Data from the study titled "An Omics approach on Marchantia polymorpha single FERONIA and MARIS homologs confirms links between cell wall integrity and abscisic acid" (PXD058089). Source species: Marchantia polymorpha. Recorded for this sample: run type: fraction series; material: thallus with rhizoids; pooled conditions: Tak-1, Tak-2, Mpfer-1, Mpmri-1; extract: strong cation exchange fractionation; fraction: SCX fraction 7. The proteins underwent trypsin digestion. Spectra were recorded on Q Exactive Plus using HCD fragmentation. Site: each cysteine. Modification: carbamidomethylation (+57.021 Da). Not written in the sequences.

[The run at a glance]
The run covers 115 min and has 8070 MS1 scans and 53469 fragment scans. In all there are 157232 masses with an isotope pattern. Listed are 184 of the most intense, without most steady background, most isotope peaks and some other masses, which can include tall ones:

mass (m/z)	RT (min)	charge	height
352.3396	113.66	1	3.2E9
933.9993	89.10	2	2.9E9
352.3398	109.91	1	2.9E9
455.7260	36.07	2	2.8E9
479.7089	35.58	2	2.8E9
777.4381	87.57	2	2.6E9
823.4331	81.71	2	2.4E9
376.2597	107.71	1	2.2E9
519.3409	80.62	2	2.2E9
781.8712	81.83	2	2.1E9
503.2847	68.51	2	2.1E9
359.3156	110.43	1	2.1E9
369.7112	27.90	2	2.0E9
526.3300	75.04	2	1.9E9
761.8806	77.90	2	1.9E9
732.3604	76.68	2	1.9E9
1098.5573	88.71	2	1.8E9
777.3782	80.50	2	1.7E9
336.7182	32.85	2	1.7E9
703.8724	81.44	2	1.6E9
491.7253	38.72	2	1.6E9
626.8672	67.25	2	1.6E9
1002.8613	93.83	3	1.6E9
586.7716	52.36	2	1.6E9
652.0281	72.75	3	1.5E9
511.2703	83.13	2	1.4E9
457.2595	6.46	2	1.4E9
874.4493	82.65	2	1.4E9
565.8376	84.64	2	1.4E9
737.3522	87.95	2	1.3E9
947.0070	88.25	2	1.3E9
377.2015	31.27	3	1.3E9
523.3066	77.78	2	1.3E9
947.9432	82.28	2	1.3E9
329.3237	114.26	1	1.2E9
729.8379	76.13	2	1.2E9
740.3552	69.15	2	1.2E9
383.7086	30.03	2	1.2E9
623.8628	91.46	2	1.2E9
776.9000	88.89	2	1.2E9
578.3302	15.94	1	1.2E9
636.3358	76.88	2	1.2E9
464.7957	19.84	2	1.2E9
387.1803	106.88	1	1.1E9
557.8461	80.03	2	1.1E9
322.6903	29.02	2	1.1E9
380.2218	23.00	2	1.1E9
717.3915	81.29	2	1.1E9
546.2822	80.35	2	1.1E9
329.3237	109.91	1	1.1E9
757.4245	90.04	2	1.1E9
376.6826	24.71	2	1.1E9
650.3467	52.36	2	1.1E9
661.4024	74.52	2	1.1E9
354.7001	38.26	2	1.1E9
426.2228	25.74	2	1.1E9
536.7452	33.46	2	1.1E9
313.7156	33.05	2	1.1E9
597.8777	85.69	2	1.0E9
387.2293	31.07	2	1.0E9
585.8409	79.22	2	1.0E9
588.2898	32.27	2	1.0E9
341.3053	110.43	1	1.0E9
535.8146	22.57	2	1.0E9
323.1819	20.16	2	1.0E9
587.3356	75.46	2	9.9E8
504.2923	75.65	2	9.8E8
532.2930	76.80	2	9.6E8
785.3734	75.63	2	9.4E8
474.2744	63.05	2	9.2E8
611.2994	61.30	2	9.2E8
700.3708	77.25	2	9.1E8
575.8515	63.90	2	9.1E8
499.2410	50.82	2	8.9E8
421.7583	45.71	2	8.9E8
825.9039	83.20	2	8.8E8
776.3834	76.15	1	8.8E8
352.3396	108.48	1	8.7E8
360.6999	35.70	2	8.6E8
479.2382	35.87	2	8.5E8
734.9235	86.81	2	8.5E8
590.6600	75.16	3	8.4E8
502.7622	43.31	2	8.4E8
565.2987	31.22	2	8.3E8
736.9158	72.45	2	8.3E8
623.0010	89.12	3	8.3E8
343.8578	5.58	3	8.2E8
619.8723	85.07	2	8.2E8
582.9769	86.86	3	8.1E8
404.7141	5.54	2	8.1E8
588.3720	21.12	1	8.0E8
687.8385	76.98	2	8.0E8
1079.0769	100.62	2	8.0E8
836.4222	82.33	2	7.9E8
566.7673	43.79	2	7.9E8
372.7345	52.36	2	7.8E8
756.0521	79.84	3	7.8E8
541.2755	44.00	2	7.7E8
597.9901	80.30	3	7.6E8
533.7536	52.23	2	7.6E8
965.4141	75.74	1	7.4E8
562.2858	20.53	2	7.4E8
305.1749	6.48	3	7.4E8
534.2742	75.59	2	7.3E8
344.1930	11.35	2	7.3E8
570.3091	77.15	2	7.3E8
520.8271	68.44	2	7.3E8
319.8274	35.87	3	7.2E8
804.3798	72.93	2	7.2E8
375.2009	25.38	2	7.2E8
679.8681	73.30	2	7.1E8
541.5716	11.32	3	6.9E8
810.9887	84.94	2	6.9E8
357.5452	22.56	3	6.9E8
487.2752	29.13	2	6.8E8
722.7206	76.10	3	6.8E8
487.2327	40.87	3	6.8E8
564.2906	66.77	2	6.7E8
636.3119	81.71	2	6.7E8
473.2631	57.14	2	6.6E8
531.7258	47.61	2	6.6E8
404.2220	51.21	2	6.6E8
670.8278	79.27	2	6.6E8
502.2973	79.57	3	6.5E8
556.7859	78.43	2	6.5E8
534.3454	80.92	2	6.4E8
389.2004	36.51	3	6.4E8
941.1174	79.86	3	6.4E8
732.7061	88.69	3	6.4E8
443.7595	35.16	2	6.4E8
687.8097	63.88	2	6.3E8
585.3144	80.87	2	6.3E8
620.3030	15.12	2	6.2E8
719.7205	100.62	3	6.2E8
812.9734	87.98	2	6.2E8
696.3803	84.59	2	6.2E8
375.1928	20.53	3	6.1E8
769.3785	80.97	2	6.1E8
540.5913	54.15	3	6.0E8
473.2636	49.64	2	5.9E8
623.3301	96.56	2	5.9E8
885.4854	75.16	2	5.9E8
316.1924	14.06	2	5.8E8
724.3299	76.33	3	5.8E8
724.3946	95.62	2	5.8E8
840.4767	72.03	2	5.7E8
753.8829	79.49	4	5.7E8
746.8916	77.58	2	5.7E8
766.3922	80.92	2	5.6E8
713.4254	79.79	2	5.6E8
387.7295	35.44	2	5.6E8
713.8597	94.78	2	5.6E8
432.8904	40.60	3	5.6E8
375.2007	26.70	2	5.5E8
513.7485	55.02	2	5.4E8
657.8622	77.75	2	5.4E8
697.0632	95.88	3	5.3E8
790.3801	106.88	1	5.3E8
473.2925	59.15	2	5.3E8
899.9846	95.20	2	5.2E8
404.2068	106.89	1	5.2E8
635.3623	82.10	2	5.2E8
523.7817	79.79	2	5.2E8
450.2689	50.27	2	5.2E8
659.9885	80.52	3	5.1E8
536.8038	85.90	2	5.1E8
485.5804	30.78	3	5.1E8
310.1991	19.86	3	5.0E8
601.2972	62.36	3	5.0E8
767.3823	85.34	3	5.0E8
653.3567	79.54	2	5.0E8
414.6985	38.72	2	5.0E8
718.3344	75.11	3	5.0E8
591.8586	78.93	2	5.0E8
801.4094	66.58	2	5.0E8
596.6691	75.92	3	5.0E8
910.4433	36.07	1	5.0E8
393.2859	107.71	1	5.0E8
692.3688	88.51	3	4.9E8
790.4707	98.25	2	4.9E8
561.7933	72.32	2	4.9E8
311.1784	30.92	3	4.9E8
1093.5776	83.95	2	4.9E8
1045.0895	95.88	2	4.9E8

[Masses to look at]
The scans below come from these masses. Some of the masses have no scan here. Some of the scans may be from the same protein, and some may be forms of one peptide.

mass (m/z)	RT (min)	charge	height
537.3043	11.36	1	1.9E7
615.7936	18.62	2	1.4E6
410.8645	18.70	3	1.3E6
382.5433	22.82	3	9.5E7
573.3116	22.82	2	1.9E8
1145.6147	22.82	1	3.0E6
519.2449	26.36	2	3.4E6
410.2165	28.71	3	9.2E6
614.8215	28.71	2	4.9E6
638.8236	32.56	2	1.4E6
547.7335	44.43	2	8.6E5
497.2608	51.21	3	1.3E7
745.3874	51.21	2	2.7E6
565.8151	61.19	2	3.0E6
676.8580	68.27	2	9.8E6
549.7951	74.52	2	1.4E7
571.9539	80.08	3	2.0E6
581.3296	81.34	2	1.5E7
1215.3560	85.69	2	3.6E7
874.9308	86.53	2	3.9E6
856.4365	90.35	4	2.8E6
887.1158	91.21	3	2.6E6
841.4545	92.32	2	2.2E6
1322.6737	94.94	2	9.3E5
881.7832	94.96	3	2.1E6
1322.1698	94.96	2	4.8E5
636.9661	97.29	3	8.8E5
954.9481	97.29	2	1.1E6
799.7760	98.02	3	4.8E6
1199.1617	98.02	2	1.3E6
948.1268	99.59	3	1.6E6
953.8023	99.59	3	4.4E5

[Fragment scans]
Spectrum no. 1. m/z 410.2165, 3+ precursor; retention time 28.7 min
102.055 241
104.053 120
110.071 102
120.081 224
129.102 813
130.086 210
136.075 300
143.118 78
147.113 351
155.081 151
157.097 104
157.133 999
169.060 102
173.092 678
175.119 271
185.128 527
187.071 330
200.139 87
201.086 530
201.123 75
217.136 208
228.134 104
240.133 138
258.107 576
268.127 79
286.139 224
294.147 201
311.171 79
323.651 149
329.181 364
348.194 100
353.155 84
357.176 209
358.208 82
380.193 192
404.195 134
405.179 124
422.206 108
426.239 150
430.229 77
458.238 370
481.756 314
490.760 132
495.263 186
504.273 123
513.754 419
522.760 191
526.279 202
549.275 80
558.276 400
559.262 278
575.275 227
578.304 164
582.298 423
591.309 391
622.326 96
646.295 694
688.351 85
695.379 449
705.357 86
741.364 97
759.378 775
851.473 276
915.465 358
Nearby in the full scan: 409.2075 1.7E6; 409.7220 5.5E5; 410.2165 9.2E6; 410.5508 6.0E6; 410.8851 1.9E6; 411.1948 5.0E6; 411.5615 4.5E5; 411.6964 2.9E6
Peak identities: y1 147.113; y2 294.147; y3 422.206; y4 559.262; y5 646.295; y5 2+ 323.651; y6 759.378; y6 2+ 380.193; y8 915.465; y8 2+ 458.238; y9 2+ 522.760; y10 2+ 558.276; b2 185.128; y1-H2O 129.102; y1-NH3 130.086; y3-CH4SO 358.208; y3-H2O 404.195; y3-NH3 405.179; y4-CH4SO 495.263; y5-CH4SO 582.298; y6-CH4SO 695.379; y6-H2O 741.364; y6-CH4SO 2+ 348.194; y8-CH4SO 851.473; y8-CH4SO 2+ 426.239; y9-CH4SO 2+ 490.760; y9-H2O 2+ 513.754; y10-CH4SO 2+ 526.279; y10-H2O 2+ 549.275; a2 157.133; int. GV 157.097; int. EG-H2O 169.060; int. AE-CO 173.092; int. EG 187.071; int. AE 201.086; int. LS 201.123; int. AEG 258.107; int. EGV-H2O 268.127; int. EGV 286.139; int. SHQ 353.155; int. AEGV 357.176; Imm-E 102.055; Imm-M 104.053; Imm-H 110.071
Sequence: IAEGVLSHQM[Oxidation]K, probability 0.99
From: ERBB-3 BINDING PROTEIN 1 (AXG93_1774s1310, A0A176W361)

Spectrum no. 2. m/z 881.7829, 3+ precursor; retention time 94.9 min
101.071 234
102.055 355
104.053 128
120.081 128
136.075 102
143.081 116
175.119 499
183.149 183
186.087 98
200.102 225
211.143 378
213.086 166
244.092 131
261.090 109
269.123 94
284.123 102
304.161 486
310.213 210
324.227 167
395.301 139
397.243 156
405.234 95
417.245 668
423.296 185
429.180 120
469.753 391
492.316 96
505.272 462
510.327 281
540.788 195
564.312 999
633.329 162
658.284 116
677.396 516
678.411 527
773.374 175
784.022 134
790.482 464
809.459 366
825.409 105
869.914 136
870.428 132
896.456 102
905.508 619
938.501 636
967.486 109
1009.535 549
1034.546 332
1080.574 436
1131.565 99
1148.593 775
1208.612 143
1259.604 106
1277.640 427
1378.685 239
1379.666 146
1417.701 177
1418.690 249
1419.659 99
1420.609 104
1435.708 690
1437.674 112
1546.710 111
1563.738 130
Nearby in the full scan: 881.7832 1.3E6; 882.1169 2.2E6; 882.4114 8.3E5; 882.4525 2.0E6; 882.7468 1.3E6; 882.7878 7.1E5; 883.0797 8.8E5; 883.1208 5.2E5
Peak identities: y1 175.119; y2 304.161; y3 417.245; y4 564.312; y5 677.396; y6 790.482; y7 905.508; y8 1034.546; y9 1148.593; y10 1277.640; y11 1378.685; y12 1435.708; b2 211.143; b3 324.227; b4 423.296; b5 510.327; b7 678.411; b8 809.459; b9 938.501; b10 1009.535; b11 1080.574; y9-NH3 1131.565; y12-H2O 1417.701; y12-NH3 1418.690; y13-H2O 2+ 773.374; b5-H2O 492.316; a2 183.149; a4 395.301; int. AA 143.081; int. QG 186.087; int. AQ 200.102; int. EN 244.092; int. ME 261.090; int. PLV 310.213; int. PLVS 397.243; int. PAME 429.180; Imm-Q 101.071; Imm-E 102.055; Imm-M 104.053; Imm-F 120.081
Sequence: IPLVSPAMEAAQGTENEDLLFLER, probability 0.90; alternatively PILVSPAMEAAQGTENEDLLFLER, probability 0.10
The peaks leave doubt about the order of one residue pair.
From: Protein arginine N-methyltransferase (AXG93_2779s1050, A0A176W3E1)

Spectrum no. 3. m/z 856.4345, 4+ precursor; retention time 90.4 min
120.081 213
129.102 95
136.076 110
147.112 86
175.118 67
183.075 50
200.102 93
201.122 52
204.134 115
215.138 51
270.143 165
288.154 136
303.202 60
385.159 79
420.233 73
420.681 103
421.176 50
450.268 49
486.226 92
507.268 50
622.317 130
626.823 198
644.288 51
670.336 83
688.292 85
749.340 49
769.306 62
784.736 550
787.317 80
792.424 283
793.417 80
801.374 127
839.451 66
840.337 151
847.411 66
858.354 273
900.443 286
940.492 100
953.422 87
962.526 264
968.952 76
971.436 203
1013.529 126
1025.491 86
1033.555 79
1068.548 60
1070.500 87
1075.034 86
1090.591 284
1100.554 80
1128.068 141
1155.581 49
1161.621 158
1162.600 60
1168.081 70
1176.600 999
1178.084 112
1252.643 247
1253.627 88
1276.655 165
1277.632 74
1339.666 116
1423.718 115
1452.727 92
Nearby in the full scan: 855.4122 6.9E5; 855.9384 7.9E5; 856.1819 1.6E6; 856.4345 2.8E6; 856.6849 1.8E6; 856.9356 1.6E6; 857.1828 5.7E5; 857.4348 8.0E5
Peak identities: y1 147.112; y2 204.134; y3 303.202; y8 940.492; y9 1068.548; y10 1155.581; y11 1252.643; y11 2+ 626.823; y12 1339.666; y12 2+ 670.336; y21 2+ 1128.068; y22 2+ 1176.600; y22 3+ 784.736; b2 200.102; b8 787.317; b9 858.354; b10 971.436; b11 1070.500; y1-H2O 129.102; y22-NH3 2+ 1168.081; b2-NH3 183.075; b8-H2O 769.306; b9-H2O 840.337; b10-H2O 953.422; int. LS 201.122; Imm-F 120.081
Sequence: AQQDAEGSAIVPPFSGSDLVLSPSQWNSHIVGK as its M+1 isotope, probability 0.90
From: Protein arginine N-methyltransferase (AXG93_2779s1050, A0A176W3E1)

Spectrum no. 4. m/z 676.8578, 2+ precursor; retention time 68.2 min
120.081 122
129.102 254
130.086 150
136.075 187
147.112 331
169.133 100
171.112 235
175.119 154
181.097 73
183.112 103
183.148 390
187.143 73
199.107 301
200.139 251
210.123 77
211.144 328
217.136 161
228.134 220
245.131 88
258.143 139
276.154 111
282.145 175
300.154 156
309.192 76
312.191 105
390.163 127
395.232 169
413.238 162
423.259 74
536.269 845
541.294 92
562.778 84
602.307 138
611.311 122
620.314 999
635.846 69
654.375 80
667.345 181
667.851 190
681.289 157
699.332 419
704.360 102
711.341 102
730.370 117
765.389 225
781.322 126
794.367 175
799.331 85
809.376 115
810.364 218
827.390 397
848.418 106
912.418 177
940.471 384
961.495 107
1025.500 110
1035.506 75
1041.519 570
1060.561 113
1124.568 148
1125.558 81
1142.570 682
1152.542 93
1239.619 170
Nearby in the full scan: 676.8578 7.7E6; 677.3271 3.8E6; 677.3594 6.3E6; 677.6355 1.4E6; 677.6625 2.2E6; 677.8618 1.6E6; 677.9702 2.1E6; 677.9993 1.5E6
Peak identities: y1 147.112; y2 276.154; y4 536.269; y5 699.332; y6 827.390; y7 940.471; y8 1041.519; y9 1142.570; y10 1239.619; y10 2+ 620.314; b2 211.144; b3 312.191; b4 413.238; b6 654.375; y1-H2O 129.102; y1-NH3 130.086; y2-H2O 258.143; y6-H2O 809.376; y6-NH3 810.364; y9-H2O 2+ 562.778; y10-H2O 2+ 611.311; a2 183.148; precursor-H2O 2+ 667.851; int. PT-CO 171.112; int. PT-H2O 181.097; int. PT 199.107; int. PTT-H2O 282.145; int. PTT 300.154; int. PYE 390.163; int. PTTIQ 541.294; int. PTTIQY 704.360; Imm-Y 136.075
Sequence: LPTTIQYPYEK, probability 0.99
From: NAD(P)H-quinone oxidoreductase subunit I, chloroplastic (ndhI, P06253)

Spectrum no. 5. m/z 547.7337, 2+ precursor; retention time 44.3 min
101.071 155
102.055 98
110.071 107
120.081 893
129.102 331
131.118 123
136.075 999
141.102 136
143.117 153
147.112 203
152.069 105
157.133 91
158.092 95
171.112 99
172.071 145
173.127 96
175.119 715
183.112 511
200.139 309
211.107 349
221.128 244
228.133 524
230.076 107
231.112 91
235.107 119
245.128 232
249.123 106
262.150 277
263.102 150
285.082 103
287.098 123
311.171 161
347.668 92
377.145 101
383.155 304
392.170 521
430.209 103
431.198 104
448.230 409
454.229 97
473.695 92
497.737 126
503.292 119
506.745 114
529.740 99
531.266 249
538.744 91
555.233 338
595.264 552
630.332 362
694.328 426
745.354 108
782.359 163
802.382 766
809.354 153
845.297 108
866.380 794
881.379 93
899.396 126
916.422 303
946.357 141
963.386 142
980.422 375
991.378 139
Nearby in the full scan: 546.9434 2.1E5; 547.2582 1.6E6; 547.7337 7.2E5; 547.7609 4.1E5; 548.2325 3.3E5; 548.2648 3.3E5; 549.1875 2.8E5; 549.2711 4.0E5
Peak identities: no assignments
Sequence: unknown

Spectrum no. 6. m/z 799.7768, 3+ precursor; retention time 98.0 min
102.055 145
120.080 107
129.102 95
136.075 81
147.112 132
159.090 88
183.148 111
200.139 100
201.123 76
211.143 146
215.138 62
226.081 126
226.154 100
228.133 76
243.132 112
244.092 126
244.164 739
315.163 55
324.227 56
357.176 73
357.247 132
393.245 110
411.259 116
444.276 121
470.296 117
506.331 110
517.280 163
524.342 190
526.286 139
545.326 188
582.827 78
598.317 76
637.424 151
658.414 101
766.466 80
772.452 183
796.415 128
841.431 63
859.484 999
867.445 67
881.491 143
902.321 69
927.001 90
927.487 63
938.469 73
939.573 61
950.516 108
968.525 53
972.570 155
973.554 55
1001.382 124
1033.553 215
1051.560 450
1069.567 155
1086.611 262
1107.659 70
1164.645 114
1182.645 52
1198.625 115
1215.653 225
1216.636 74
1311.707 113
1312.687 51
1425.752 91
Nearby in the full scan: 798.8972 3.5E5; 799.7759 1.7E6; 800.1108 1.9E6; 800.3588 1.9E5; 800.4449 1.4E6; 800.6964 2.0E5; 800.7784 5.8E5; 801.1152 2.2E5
Peak identities: y1 147.112; y2 244.164; y3 357.247; y4 444.276; y5 545.326; y6 658.414; y7 772.452; y8 859.484; y9 972.570; y10 1086.611; y11 1215.653; b2 211.143; b3 324.227; b4 411.259; b5 524.342; b6 637.424; b7 766.466; b8 881.491; b9 968.525; b10 1069.567; b11 1182.645; b12 1311.707; b13 1425.752; y1-H2O 129.102; y2-H2O 226.154; y11-NH3 1198.625; b4-H2O 393.245; b5-H2O 506.331; b9-H2O 950.516; b10-H2O 1051.560; b11-H2O 1164.645; a2 183.148; int. NI-CO 200.139; int. IS 201.123; int. TI 215.138; int. EN-H2O 226.081; int. NI 228.133; int. IE 243.132; int. EN 244.092; int. NIS 315.163; int. IEN 357.176; Imm-E 102.055
Sequence: LPISIIEDSTIENISNLTSLPK, probability 0.95
From: a variant or close relative of NAD(P)H-quinone oxidoreductase subunit I, chloroplastic (ndhI, P06253)

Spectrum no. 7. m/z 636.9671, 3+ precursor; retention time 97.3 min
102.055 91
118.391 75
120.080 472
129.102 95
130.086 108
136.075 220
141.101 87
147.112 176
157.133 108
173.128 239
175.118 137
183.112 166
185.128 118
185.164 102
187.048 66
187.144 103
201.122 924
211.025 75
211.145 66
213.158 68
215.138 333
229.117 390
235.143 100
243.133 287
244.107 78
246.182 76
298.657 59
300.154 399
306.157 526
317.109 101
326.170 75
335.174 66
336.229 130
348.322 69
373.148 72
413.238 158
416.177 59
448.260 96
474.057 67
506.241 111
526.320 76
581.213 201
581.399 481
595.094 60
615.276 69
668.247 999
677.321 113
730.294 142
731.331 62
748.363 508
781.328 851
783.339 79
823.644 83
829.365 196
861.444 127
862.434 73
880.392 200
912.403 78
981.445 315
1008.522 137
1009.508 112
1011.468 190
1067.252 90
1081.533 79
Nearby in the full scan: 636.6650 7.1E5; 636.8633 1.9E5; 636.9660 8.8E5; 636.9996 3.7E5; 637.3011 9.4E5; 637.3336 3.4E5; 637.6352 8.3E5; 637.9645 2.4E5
Peak identities: y1 175.118; y2 306.157; y4 581.213; y5 668.247; y6 781.328; y7 880.392; y8 981.445; b2 243.133; b3 300.154; b5 615.276; b6 730.294; b7 829.365; b9-H2O 1011.468; a2 215.138; int. VT-CO 173.128; int. VT-H2O 183.112; int. VI-CO 185.164; int. VT 201.122; int. VI 213.158; int. GW 244.107; int. EGW 373.148; Imm-E 102.055
Sequence: LEGWEDVVTVISCDMR, probability 0.99
From: Protein arginine N-methyltransferase (AXG93_2779s1050, A0A176W3E1)

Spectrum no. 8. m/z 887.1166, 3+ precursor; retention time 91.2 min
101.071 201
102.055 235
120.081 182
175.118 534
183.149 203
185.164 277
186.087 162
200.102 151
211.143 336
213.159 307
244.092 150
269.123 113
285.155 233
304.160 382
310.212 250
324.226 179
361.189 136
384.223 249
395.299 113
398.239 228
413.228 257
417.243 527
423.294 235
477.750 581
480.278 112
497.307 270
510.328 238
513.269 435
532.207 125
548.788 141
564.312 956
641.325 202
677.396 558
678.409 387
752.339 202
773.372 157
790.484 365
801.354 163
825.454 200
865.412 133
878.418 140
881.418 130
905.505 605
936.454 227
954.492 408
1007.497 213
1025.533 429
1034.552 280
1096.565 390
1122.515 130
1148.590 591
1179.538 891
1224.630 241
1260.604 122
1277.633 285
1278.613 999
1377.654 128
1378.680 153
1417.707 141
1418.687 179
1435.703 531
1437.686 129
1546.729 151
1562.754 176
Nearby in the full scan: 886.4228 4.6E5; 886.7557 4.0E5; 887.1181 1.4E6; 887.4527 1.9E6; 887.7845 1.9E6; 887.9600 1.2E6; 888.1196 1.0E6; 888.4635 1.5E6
Against scan 2, the neutral mass is about 16.00 Da heavier. The peaks in common include that scan's y5, y6, y7, y8, y9, y10, y11 and y12. Shifted by that mass: that scan's b8 to 825.454, b9 to 954.492, b10 to 1025.533, b11 to 1096.565.
Peak identities: y1 175.118; y2 304.160; y3 417.243; y4 564.312; y5 677.396; y6 790.484; y7 905.505; y8 1034.552; y9 1148.590; y10 1277.633; y11 1378.680; y12 1435.703; b2 211.143; b3 324.226; b4 423.294; b5 510.328; b7 678.409; b8 825.454; b9 954.492; b10 1025.533; b11 1096.565; b12 1224.630; y10-NH3 1260.604; y12-NH3 1418.687; y13-NH3 1546.729; y13-H2O 2+ 773.372; a2 183.149; a4 395.299; int. QG 186.087; int. AQ 200.102; int. EN 244.092; int. PLV 310.212; Imm-Q 101.071; Imm-E 102.055; Imm-F 120.081
Sequence: IPLVSPAM[Oxidation]EAAQGTENEDLLFLER, probability 0.95
From: Protein arginine N-methyltransferase (AXG93_2779s1050, A0A176W3E1)
Probable co-eluting peptide: IVANVVGDAALFDEWR/2 at m/z 887.96, with b2 213.159; b4 398.239; b5 497.307; y5 752.339; y6 865.412; y7 936.454; y8 1007.497; y9 1122.515; y10 1179.538; y11 1278.613; y14 1562.754

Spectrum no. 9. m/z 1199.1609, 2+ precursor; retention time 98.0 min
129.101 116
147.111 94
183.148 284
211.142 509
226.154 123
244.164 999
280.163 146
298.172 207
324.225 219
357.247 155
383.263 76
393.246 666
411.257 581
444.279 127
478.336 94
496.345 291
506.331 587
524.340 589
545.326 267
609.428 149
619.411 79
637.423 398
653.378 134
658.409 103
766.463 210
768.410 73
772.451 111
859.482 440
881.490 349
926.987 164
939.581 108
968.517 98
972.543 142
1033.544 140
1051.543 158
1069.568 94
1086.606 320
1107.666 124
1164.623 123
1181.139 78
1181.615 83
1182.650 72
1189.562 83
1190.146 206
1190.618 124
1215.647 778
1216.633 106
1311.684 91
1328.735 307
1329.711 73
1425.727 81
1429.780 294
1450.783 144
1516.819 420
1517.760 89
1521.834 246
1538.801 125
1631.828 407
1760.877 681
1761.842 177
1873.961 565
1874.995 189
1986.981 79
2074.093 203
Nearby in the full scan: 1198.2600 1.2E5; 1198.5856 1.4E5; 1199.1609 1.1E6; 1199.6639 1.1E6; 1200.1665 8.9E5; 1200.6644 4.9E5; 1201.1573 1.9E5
Same neutral mass as scan 6, in a different charge state and at about the same time. Recurring here: scan 6's y3, y4, y5, y6, y7, y8, y10 and y11.
Peak identities: y1 147.111; y2 244.164; y3 357.247; y4 444.279; y5 545.326; y6 658.409; y7 772.451; y8 859.482; y10 1086.606; y11 1215.647; y12 1328.735; y13 1429.780; y14 1516.819; y15 1631.828; y16 1760.877; y17 1873.961; b2 211.142; b3 324.225; b4 411.257; b5 524.340; b6 637.423; b7 766.463; b8 881.490; b9 968.517; b10 1069.568; b11 1182.650; b12 1311.684; b13 1425.727; y1-H2O 129.101; y2-H2O 226.154; b4-H2O 393.246; b5-H2O 506.331; b6-H2O 619.411; a2 183.148; a4 383.263; a5 496.345; a6 609.428; precursor-H2O 2+ 1190.146; int. PIS-H2O 280.163; int. PIS 298.172; int. PISIIE 653.378
Sequence: LPISIIEDSTIENISNLTSLPK, probability 0.95
From: a variant or close relative of NAD(P)H-quinone oxidoreductase subunit I, chloroplastic (ndhI, P06253)

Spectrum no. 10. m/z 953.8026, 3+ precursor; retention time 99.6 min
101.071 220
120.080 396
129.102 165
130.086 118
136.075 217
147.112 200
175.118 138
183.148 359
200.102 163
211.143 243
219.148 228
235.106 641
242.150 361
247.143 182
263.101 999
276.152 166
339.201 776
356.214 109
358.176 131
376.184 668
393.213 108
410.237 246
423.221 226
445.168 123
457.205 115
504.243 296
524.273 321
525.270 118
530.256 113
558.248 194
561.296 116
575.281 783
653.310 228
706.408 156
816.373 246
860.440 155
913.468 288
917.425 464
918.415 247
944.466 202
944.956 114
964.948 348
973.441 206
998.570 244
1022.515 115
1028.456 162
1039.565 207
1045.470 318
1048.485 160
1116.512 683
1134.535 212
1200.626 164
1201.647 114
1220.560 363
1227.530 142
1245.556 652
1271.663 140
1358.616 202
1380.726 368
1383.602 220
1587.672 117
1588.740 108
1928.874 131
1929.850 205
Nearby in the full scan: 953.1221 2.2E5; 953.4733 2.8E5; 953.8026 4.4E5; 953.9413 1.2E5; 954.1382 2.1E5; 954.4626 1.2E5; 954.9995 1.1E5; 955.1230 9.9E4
Peak identities: y1 147.112; y2 276.152; y3 423.221; y4 524.273; y5 653.310; y6 816.373; y7 917.425; y8 1045.470; y9 1116.512; y10 1245.556; b2 263.101; b3 376.184; b4 504.243; b5 575.281; b8 913.468; y1-H2O 129.102; y1-NH3 130.086; y8-NH3 1028.456; b3-H2O 358.176; b5-NH3 558.248; a2 235.106; int. PL-CO 183.148; int. QA 200.102; int. PL 211.143; int. LQ 242.150; int. PLQ 339.201; int. LQAP 410.237; Imm-Q 101.071; Imm-F 120.080; Imm-Y 136.075
Sequence: DFLQAPLQPLM[Oxidation]DNLEAQTYETFEK as its M+2 isotope, probability 0.65; alternatively DFLQAPLQPLM[Oxidation]DN[Deamidated]LEAQTYETFEK as its M+1 isotope, probability 0.25
The 1 Da shift has two readings: isotope or deamidation.
From: Protein arginine N-methyltransferase (AXG93_2779s1050, A0A176W3E1)

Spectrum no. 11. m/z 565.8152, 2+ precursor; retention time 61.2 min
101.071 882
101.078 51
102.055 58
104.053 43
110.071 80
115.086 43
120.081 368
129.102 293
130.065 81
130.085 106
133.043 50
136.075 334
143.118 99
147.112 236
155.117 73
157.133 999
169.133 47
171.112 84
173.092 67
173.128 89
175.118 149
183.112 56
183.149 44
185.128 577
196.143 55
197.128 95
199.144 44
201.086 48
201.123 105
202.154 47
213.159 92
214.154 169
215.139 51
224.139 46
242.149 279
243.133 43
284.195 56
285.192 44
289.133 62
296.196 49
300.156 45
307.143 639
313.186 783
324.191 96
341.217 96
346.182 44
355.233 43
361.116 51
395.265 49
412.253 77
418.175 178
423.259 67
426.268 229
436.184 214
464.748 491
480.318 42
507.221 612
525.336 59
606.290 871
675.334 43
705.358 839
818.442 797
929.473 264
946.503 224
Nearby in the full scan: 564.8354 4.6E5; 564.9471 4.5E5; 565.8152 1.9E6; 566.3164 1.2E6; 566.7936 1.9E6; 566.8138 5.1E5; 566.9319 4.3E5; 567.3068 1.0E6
Peak identities: y1 147.112; y2 307.143; y3 436.184; y4 507.221; y5 606.290; y6 705.358; y7 818.442; y8 946.503; b2 185.128; b3 313.186; b4 426.268; b5 525.336; y1-H2O 129.102; y1-NH3 130.085; y2-H2O 289.133; y3-H2O 418.175; y8-NH3 929.473; y8-H2O 2+ 464.748; a2 157.133; a3 285.192; int. VA-CO 143.118; int. VA 171.112; int. AE-CO 173.092; int. VV 199.144; int. AE 201.086; int. LV 213.159; int. LQ-CO 214.154; int. LQ 242.149; int. VAE 300.156; int. QLV 341.217; int. LQL 355.233; int. AEC 361.116; Imm-Q 101.071; Imm-E 102.055; Imm-C(cam) 133.043
Sequence: ALQLVVAECK, probability 0.99
From: ERBB-3 BINDING PROTEIN 1 (AXG93_1774s1310, A0A176W361)

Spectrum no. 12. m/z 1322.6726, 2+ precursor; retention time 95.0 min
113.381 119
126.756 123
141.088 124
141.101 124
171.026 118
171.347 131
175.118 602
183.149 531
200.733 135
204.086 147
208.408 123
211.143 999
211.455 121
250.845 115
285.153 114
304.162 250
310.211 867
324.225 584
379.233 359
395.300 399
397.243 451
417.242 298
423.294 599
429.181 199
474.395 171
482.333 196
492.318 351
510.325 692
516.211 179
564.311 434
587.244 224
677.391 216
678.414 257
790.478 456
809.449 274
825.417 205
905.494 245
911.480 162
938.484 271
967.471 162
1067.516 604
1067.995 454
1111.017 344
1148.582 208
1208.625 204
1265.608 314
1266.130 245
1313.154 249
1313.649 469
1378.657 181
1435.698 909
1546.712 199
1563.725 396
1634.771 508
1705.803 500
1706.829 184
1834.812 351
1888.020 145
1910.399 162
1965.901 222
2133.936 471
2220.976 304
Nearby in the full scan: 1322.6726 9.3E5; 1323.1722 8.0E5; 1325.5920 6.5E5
Peak identities: y1 175.118; y2 304.162; y3 417.242; y4 564.311; y5 677.391; y6 790.478; y7 905.494; y9 1148.582; y11 1378.657; y12 1435.698; y13 1563.725; y14 1634.771; y15 1705.803; y17 1965.901; y19 2+ 1067.516; y20 2+ 1111.017; y23 2+ 1265.608; b2 211.143; b3 324.225; b4 423.294; b5 510.325; b7 678.414; b8 809.449; b9 938.484; b12 1208.625; y13-NH3 1546.712; b5-H2O 492.318; a2 183.149; a4 395.300; a5 482.333; precursor-H2O 2+ 1313.154; precursor-NH3 2+ 1313.649; int. PLV 310.211; int. PLVS 397.243
Sequence: IPLVSPAMEAAQGTENEDLLFLER as its M+1 isotope, probability 0.99
From: Protein arginine N-methyltransferase (AXG93_2779s1050, A0A176W3E1)

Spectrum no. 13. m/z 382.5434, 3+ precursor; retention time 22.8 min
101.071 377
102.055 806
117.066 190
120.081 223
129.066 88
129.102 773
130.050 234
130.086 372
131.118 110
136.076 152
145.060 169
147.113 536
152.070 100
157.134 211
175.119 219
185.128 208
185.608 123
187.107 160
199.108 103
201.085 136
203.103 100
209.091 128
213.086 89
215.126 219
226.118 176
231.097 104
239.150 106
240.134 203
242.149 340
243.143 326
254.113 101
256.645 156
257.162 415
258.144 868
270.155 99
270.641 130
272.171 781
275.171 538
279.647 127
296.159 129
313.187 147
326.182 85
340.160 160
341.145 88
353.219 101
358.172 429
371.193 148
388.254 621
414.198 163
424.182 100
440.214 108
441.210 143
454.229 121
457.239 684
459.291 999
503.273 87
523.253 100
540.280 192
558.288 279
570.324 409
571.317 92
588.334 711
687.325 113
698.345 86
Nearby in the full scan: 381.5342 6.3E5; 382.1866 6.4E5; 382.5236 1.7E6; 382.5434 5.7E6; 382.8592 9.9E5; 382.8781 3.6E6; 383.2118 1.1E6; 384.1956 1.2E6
Peak identities: y1 147.113; y2 275.171; y3 388.254; y4 459.291; y5 588.334; b2 243.143; b3 358.172; b4 457.239; b5 558.288; b5 2+ 279.647; b6 687.325; y1-H2O 129.102; y1-NH3 130.086; y2-H2O 257.162; y2-NH3 258.144; y5-H2O 570.324; b2-NH3 226.118; b3-H2O 340.160; b3-NH3 341.145; b4-NH3 440.214; b5-H2O 540.280; b5-H2O 2+ 270.641; int. AL-CO 157.134; int. AL 185.128; int. EA 201.085; int. TE-CO 203.103; int. TE-H2O 213.086; int. TE 231.097; int. LQ 242.149; int. ALQ 313.187; Imm-Q 101.071; Imm-E 102.055
Sequence: NKDVTEALQK, probability 0.99
From: ERBB-3 BINDING PROTEIN 1 (AXG93_1774s1310, A0A176W361)

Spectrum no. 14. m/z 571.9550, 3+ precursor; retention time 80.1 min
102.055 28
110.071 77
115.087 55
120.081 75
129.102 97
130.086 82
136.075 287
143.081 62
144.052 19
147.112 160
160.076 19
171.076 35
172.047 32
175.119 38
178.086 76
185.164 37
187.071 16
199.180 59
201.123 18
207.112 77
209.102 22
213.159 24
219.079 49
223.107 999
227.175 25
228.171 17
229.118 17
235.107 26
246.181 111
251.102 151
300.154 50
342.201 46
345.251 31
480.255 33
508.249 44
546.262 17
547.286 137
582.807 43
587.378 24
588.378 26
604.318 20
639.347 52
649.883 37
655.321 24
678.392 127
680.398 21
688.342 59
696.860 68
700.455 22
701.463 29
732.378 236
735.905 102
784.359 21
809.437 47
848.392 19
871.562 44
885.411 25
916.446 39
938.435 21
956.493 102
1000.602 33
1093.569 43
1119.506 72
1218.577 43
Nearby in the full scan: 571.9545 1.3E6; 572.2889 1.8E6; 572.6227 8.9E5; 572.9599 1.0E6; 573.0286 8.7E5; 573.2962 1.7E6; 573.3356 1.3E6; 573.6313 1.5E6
Peak identities: y1 147.112; y2 246.181; y3 345.251; y6 680.398; y7 809.437; y9 1093.569; y9 2+ 547.286; y10 2+ 582.807; y11 2+ 639.347; y12 2+ 696.860; y13 2+ 732.378; b2 251.102; y1-H2O 129.102; y1-NH3 130.086; y2-H2O 228.171; y12-NH3 2+ 688.342; a2 223.107; int. AD 187.071; int. DL-CO 201.123; int. YA-CO 207.112; int. AH 209.102; int. DL 229.118; int. YA 235.107; int. ADL 300.154; Imm-E 102.055; Imm-H 110.071; Imm-F 120.081; Imm-Y 136.075
Sequence: SYADLAHFETAYVVK, probability 0.99
From: Protein arginine N-methyltransferase (AXG93_2779s1050, A0A176W3E1)

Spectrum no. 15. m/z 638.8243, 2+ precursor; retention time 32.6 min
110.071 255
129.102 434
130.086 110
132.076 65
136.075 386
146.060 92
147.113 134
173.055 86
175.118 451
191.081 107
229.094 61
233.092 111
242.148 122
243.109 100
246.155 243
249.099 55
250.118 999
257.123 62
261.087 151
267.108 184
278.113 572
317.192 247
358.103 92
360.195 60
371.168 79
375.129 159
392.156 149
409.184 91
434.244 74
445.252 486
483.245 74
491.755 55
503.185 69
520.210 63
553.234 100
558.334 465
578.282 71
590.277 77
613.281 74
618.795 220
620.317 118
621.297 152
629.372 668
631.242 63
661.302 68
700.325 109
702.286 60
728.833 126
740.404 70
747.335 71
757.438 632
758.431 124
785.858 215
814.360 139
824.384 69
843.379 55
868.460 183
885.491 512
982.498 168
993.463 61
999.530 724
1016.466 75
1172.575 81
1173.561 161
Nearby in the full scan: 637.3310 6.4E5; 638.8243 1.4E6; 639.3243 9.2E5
Peak identities: y1 175.118; y2 246.155; y3 317.192; y4 445.252; y5 558.334; y6 629.372; y8 885.491; y9 999.530; b2 278.113; b3 392.156; b4 520.210; y7-NH3 740.404; y8-NH3 868.460; y9-NH3 982.498; y9-NH3 2+ 491.755; b2-NH3 261.087; b3-NH3 375.129; b4-NH3 503.185; b5-NH3 631.242; b6-NH3 702.286; a2 250.118; int. IQ 242.148; int. NQ 243.109; int. QQ 257.123; int. NQQ 371.168; Imm-Y 136.075
Sequence: NYNQQAIQAAR, probability 0.99
From: NAD(P)H-quinone oxidoreductase subunit I, chloroplastic (ndhI, P06253)

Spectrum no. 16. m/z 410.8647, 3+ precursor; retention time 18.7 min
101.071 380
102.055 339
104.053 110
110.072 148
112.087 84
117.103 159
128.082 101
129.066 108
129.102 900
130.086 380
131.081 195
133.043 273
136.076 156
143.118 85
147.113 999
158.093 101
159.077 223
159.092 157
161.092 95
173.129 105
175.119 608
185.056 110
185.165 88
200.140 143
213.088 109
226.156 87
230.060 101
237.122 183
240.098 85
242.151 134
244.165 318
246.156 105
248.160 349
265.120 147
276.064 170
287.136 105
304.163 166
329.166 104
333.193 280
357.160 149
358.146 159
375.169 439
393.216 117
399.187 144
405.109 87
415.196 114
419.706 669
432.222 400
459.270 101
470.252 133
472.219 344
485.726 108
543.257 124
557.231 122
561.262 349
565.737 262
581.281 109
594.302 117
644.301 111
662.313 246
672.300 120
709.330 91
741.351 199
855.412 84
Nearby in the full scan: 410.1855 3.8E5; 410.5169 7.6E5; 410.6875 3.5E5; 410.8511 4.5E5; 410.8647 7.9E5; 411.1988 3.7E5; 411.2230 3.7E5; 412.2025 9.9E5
Peak identities: y1 175.119; y2 304.163; y3 432.222; y4 561.262; y5 662.313; b3 375.169; b4 472.219; y1-NH3 158.093; y2-NH3 287.136; y3-NH3 415.196; y4-H2O 543.257; y5-H2O 644.301; y6-H2O 741.351; y7-H2O 2+ 419.706; b3-H2O 357.160; b3-NH3 358.146; Imm-Q 101.071; Imm-E 102.055; Imm-M 104.053; Imm-R-NH3 112.087
Sequence: KMDPPTEQER, probability 0.99
From: Protein arginine N-methyltransferase (AXG93_2779s1050, A0A176W3E1)

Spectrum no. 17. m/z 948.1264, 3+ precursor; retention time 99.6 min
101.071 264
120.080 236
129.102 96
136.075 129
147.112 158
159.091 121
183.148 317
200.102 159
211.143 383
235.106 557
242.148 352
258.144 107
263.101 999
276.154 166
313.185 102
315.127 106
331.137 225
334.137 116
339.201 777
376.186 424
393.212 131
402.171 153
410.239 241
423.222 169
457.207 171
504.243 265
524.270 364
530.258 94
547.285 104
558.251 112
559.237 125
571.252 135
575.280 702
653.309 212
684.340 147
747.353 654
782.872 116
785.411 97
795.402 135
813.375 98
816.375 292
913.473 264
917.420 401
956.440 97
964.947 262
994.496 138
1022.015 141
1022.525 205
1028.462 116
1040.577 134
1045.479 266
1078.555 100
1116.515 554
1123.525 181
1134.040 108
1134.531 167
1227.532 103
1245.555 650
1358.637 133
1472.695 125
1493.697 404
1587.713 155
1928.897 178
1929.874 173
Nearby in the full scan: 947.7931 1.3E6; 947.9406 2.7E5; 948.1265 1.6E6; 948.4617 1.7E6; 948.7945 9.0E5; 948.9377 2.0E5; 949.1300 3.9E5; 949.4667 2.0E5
Peak identities: y1 147.112; y2 276.154; y3 423.222; y4 524.270; y5 653.309; y6 816.375; y7 917.420; y8 1045.479; y9 1116.515; y10 1245.555; y11 1358.637; y12 1472.695; y13 1587.713; y16 1928.897; y16 2+ 964.947; y19 2+ 1134.040; b2 263.101; b3 376.186; b4 504.243; b5 575.280; b7 785.411; b8 913.473; y1-H2O 129.102; y2-H2O 258.144; y8-NH3 1028.462; y16-NH3 2+ 956.440; b5-NH3 558.251; a2 235.106; a5 547.285; int. PL-CO 183.148; int. QA 200.102; int. PL 211.143; int. LQ 242.148; int. LQA 313.185; int. PLQ 339.201; int. LQAP 410.239; int. PLMD 457.207; int. PLMDN 571.252; int. PLMDNL 684.340; Imm-Q 101.071; Imm-F 120.080; Imm-Y 136.075
Sequence: DFLQAPLQPLMDNLEAQTYETFEK as its M+1 isotope, probability 0.99
From: Protein arginine N-methyltransferase (AXG93_2779s1050, A0A176W3E1)

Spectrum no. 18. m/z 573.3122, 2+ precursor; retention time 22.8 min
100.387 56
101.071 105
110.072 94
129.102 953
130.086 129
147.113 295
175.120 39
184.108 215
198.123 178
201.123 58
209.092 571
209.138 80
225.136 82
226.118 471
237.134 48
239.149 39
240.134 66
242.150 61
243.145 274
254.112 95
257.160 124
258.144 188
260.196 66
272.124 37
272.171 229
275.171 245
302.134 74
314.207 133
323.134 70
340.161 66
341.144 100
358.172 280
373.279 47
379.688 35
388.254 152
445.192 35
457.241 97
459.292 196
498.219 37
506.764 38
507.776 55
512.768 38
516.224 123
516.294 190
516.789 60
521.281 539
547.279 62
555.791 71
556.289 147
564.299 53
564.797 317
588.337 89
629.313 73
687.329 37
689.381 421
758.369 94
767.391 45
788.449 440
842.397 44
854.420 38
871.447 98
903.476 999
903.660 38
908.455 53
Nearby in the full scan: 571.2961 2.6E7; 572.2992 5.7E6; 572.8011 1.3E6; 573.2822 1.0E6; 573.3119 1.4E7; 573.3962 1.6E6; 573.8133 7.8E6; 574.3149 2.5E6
Same neutral mass as scan 13, in a different charge state and at about the same time. Recurring here: that scan's b3, b4, b6, y1, y2, y3, y4 and y5.
Peak identities: y1 147.113; y2 275.171; y3 388.254; y4 459.292; y5 588.337; y6 689.381; y7 788.449; y8 903.476; y9 2+ 516.294; b2 243.145; b3 358.172; b4 457.241; b6 687.329; b7 758.369; b7 2+ 379.688; b8 871.447; y1-H2O 129.102; y1-NH3 130.086; y2-H2O 257.160; y2-NH3 258.144; y9-NH3 2+ 507.776; b2-H2O 225.136; b2-NH3 226.118; b3-H2O 340.161; b3-NH3 341.144; b8-NH3 854.420; precursor-NH3 2+ 564.797; int. VT 201.123; int. LQ 242.150; int. TEA 302.134; int. DVTE 445.192; Imm-Q 101.071
Sequence: NKDVTEALQK, probability 0.99
From: ERBB-3 BINDING PROTEIN 1 (AXG93_1774s1310, A0A176W361)

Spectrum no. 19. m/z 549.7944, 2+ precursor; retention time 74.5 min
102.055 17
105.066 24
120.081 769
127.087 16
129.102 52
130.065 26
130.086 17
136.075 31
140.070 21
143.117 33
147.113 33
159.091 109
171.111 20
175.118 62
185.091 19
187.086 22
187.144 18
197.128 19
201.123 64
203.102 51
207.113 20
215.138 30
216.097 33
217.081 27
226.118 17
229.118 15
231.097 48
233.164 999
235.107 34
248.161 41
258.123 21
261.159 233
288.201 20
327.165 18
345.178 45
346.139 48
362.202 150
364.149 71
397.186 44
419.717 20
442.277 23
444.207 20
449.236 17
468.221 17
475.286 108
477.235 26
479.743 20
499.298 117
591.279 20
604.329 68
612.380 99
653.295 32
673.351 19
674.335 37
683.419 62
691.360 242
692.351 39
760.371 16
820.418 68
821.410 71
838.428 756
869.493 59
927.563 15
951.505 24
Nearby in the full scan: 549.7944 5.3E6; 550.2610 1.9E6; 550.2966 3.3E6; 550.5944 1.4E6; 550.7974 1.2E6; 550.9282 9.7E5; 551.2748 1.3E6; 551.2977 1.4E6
Peak identities: y1 147.113; y2 248.161; y3 362.202; y4 475.286; y5 604.329; y6 691.360; y7 838.428; y7 2+ 419.717; y8 951.505; b2 261.159; y1-H2O 129.102; y1-NH3 130.086; y3-NH3 345.178; y6-H2O 673.351; y6-NH3 674.335; y7-H2O 820.418; a2 233.164; int. FS-CO 207.113; int. NT 216.097; int. SE 217.081; int. FS 235.107; int. FSE-H2O 346.139; int. FSE 364.149; int. SEIN 444.207; int. IFSE 477.235; Imm-E 102.055; Imm-F 120.081
Sequence: FIFSEINTK, probability 0.99
From: ERBB-3 BINDING PROTEIN 1 (AXG93_1774s1310, A0A176W361)

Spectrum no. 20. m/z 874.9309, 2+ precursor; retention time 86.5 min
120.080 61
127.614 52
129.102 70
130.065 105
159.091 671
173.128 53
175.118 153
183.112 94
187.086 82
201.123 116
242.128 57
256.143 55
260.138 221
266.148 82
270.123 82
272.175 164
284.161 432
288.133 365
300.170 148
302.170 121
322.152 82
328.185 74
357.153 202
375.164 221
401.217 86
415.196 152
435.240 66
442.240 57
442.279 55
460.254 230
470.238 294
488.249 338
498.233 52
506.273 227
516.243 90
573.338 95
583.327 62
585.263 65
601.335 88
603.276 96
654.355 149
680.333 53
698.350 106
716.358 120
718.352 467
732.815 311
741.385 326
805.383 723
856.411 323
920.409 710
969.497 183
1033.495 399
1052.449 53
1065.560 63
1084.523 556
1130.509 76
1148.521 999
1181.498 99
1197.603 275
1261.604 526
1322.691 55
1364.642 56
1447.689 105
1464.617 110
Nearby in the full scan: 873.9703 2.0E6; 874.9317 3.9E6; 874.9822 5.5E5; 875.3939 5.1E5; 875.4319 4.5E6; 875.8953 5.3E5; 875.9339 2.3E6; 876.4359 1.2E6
Peak identities: y1 175.118; y2 322.152; y3 435.240; y4 506.273; y6 718.352; y7 805.383; y8 920.409; y9 1033.495; y10 1148.521; y11 1261.604; y12 1447.689; b2 201.123; b3 302.170; b4 488.249; b5 601.335; b6 716.358; y4-CH4SO 442.279; y6-CH4SO 654.355; y7-CH4SO 741.385; y8-CH4SO 856.411; y9-CH4SO 969.497; y10-CH4SO 1084.523; y10-H2O 1130.509; y11-CH4SO 1197.603; b2-H2O 183.112; b3-H2O 284.161; b4-H2O 470.238; b5-H2O 583.327; b6-H2O 698.350; a2 173.128; a4 460.254; a5 573.338; int. TW-CO 260.138; int. TW-H2O 270.123; int. WL-CO 272.175; int. TW 288.133; int. WL 300.170; int. STW-H2O 357.153; int. STW 375.164; int. TWL 401.217; int. WLD 415.196; int. TWLD 516.243; Imm-W 159.091
Sequence: ISTWLDLDSPDALM[Oxidation]R, probability 0.99
From: Protein arginine N-methyltransferase (AXG93_2779s1050, A0A176W3E1)

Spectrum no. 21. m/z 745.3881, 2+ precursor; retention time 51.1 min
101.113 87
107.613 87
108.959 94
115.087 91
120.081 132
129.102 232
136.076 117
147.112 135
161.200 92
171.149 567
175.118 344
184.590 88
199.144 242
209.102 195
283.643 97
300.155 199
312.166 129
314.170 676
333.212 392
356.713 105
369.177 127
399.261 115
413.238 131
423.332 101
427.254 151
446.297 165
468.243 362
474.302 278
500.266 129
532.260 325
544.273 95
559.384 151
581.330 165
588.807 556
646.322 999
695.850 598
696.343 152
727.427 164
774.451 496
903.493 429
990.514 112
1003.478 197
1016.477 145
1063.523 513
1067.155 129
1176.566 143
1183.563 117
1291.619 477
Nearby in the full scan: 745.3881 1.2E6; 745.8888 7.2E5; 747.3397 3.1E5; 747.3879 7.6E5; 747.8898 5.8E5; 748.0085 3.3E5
Peak identities: y1 175.118; y4 474.302; y7 774.451; y8 903.493; y9 1063.523; y9 2+ 532.260; y10 2+ 588.807; y11 1291.619; y11 2+ 646.322; y12 2+ 695.850; b2 199.144; b3 314.170; b4 427.254; b9 1016.477; a2 171.149; a4 399.261
Sequence: VVDLCEKGDSVIR, probability 0.99
From: ERBB-3 BINDING PROTEIN 1 (AXG93_1774s1310, A0A176W361)

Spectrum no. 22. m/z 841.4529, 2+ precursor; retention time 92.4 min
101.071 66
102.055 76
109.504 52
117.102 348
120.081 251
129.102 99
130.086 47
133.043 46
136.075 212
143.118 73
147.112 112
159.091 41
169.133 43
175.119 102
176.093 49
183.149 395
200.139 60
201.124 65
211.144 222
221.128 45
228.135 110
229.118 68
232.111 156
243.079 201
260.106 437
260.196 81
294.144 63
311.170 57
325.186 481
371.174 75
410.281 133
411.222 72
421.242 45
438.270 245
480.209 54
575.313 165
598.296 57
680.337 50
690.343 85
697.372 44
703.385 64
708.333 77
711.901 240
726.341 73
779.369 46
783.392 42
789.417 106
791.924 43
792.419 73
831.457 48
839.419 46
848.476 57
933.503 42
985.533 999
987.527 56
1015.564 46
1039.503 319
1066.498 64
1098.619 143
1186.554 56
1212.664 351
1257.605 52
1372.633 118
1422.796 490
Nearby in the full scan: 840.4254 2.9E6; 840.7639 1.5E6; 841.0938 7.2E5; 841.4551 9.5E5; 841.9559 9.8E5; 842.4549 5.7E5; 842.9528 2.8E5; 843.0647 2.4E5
Peak identities: y1 147.112; y2 260.196; y4 575.313; y5 690.343; y6 789.417; y8 985.533; y9 1098.619; y10 1212.664; y12 1422.796; y12 2+ 711.901; y13 2+ 791.924; b2 260.106; b6 697.372; y1-H2O 129.102; y1-NH3 130.086; y12-NH3 2+ 703.385; y13-NH3 2+ 783.392; b6-NH3 680.337; a2 232.111; int. PI-CO 183.149; int. IN-CO 200.139; int. PI 211.144; int. IN 228.135; int. PIN 325.186; int. CPI 371.174; int. PVVD 411.222; int. PINL 438.270; int. PVVDWE 726.341; Imm-E 102.055; Imm-C(cam) 133.043; Imm-W 159.091; y13 2+ 13C 792.419
Sequence: VCPINLPVVDWELK, probability 0.99
From: NAD(P)H-quinone oxidoreductase subunit I, chloroplastic (ndhI, P06253)

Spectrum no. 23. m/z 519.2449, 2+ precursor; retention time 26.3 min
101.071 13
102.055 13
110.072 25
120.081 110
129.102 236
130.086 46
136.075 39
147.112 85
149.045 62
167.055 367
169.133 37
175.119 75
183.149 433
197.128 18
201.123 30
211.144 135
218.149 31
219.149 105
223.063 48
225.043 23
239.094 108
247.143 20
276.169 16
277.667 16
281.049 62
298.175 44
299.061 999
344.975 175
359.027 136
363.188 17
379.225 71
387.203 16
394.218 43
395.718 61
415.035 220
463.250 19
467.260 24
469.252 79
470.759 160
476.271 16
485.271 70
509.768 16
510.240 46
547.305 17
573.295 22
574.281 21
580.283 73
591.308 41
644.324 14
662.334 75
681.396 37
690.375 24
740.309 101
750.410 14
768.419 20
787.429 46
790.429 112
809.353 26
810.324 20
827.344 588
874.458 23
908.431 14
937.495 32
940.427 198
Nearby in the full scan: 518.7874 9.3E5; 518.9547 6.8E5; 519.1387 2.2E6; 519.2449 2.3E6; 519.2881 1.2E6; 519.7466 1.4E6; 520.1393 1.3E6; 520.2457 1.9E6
Peak identities: y1 175.119; y5 580.283; y6 740.309; y7 827.344; y8 940.427; b2 211.144; b3 298.175; y7-NH3 810.324; a2 183.149; precursor-H2O 2+ 510.240; Imm-Y 136.075
Sequence: PLSCGNYAR, probability 0.99
From: Protein arginine N-methyltransferase (AXG93_2779s1050, A0A176W3E1)

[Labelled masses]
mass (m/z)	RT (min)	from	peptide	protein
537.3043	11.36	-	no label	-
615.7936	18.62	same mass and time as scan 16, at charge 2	KMDPPTEQER	Protein arginine N-methyltransferase (A0A176W3E1)
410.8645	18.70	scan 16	KMDPPTEQER	Protein arginine N-methyltransferase (A0A176W3E1)
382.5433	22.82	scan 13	NKDVTEALQK	ERBB-3 BINDING PROTEIN 1 (A0A176W361)
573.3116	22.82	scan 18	NKDVTEALQK	ERBB-3 BINDING PROTEIN 1 (A0A176W361)
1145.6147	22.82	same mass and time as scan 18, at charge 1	NKDVTEALQK	ERBB-3 BINDING PROTEIN 1 (A0A176W361)
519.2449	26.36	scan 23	PLSCGNYAR	Protein arginine N-methyltransferase (A0A176W3E1)
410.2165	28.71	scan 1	IAEGVLSHQM[Oxidation]K	ERBB-3 BINDING PROTEIN 1 (A0A176W361)
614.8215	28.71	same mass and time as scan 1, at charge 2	IAEGVLSHQM[Oxidation]K	ERBB-3 BINDING PROTEIN 1 (A0A176W361)
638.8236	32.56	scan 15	NYNQQAIQAAR	ndhI
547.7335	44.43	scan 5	no label	-
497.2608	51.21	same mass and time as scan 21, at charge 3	VVDLCEKGDSVIR	ERBB-3 BINDING PROTEIN 1 (A0A176W361)
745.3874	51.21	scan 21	VVDLCEKGDSVIR	ERBB-3 BINDING PROTEIN 1 (A0A176W361)
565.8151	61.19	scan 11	ALQLVVAECK	ERBB-3 BINDING PROTEIN 1 (A0A176W361)
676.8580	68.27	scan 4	LPTTIQYPYEK	ndhI
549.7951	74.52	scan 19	FIFSEINTK	ERBB-3 BINDING PROTEIN 1 (A0A176W361)
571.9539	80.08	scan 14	SYADLAHFETAYVVK	Protein arginine N-methyltransferase (A0A176W3E1)
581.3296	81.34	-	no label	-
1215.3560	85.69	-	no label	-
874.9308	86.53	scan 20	ISTWLDLDSPDALM[Oxidation]R	Protein arginine N-methyltransferase (A0A176W3E1)
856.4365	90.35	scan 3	AQQDAEGSAIVPPFSGSDLVLSPSQWNSHIVGK as its M+1 isotope	Protein arginine N-methyltransferase (A0A176W3E1)
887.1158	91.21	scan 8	IPLVSPAM[Oxidation]EAAQGTENEDLLFLER	Protein arginine N-methyltransferase (A0A176W3E1)
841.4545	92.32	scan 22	VCPINLPVVDWELK	ndhI
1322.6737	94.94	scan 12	IPLVSPAMEAAQGTENEDLLFLER as its M+1 isotope	Protein arginine N-methyltransferase (A0A176W3E1)
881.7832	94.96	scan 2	IPLVSPAMEAAQGTENEDLLFLER	Protein arginine N-methyltransferase (A0A176W3E1)
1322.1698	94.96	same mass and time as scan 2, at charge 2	IPLVSPAMEAAQGTENEDLLFLER	Protein arginine N-methyltransferase (A0A176W3E1)
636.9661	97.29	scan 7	LEGWEDVVTVISCDMR	Protein arginine N-methyltransferase (A0A176W3E1)
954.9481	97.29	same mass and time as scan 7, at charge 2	LEGWEDVVTVISCDMR	Protein arginine N-methyltransferase (A0A176W3E1)
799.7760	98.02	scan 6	LPISIIEDSTIENISNLTSLPK	a variant or close relative of ndhI
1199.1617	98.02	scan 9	LPISIIEDSTIENISNLTSLPK	a variant or close relative of ndhI
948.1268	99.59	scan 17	DFLQAPLQPLMDNLEAQTYETFEK as its M+1 isotope	Protein arginine N-methyltransferase (A0A176W3E1)
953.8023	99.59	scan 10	DFLQAPLQPLM[Oxidation]DNLEAQTYETFEK as its M+2 isotope (uncertain)	Protein arginine N-methyltransferase (A0A176W3E1)

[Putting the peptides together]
- Scans 1, 11, 13, 18, 19 and 21: 5 peptides of ERBB-3 BINDING PROTEIN 1 (AXG93_1774s1310, A0A176W361). These scans cover residues 33-42, 47-59, 174-183, 192-202 and 274-282 of its 406 residues.
- Scans 2, 3, 7, 8, 10, 12, 14, 16, 17, 20 and 23: 8 peptides of Protein arginine N-methyltransferase (AXG93_2779s1050, A0A176W3E1). These scans cover residues 55-102, 131-139, 180-203, 341-350, 357-380, 458-473 and 538-552 of its 687 residues.
- Scans 4, 6, 9, 15 and 22: 4 peptides of NAD(P)H-quinone oxidoreductase subunit I, chloroplastic (ndhI, P06253) or of its close relatives.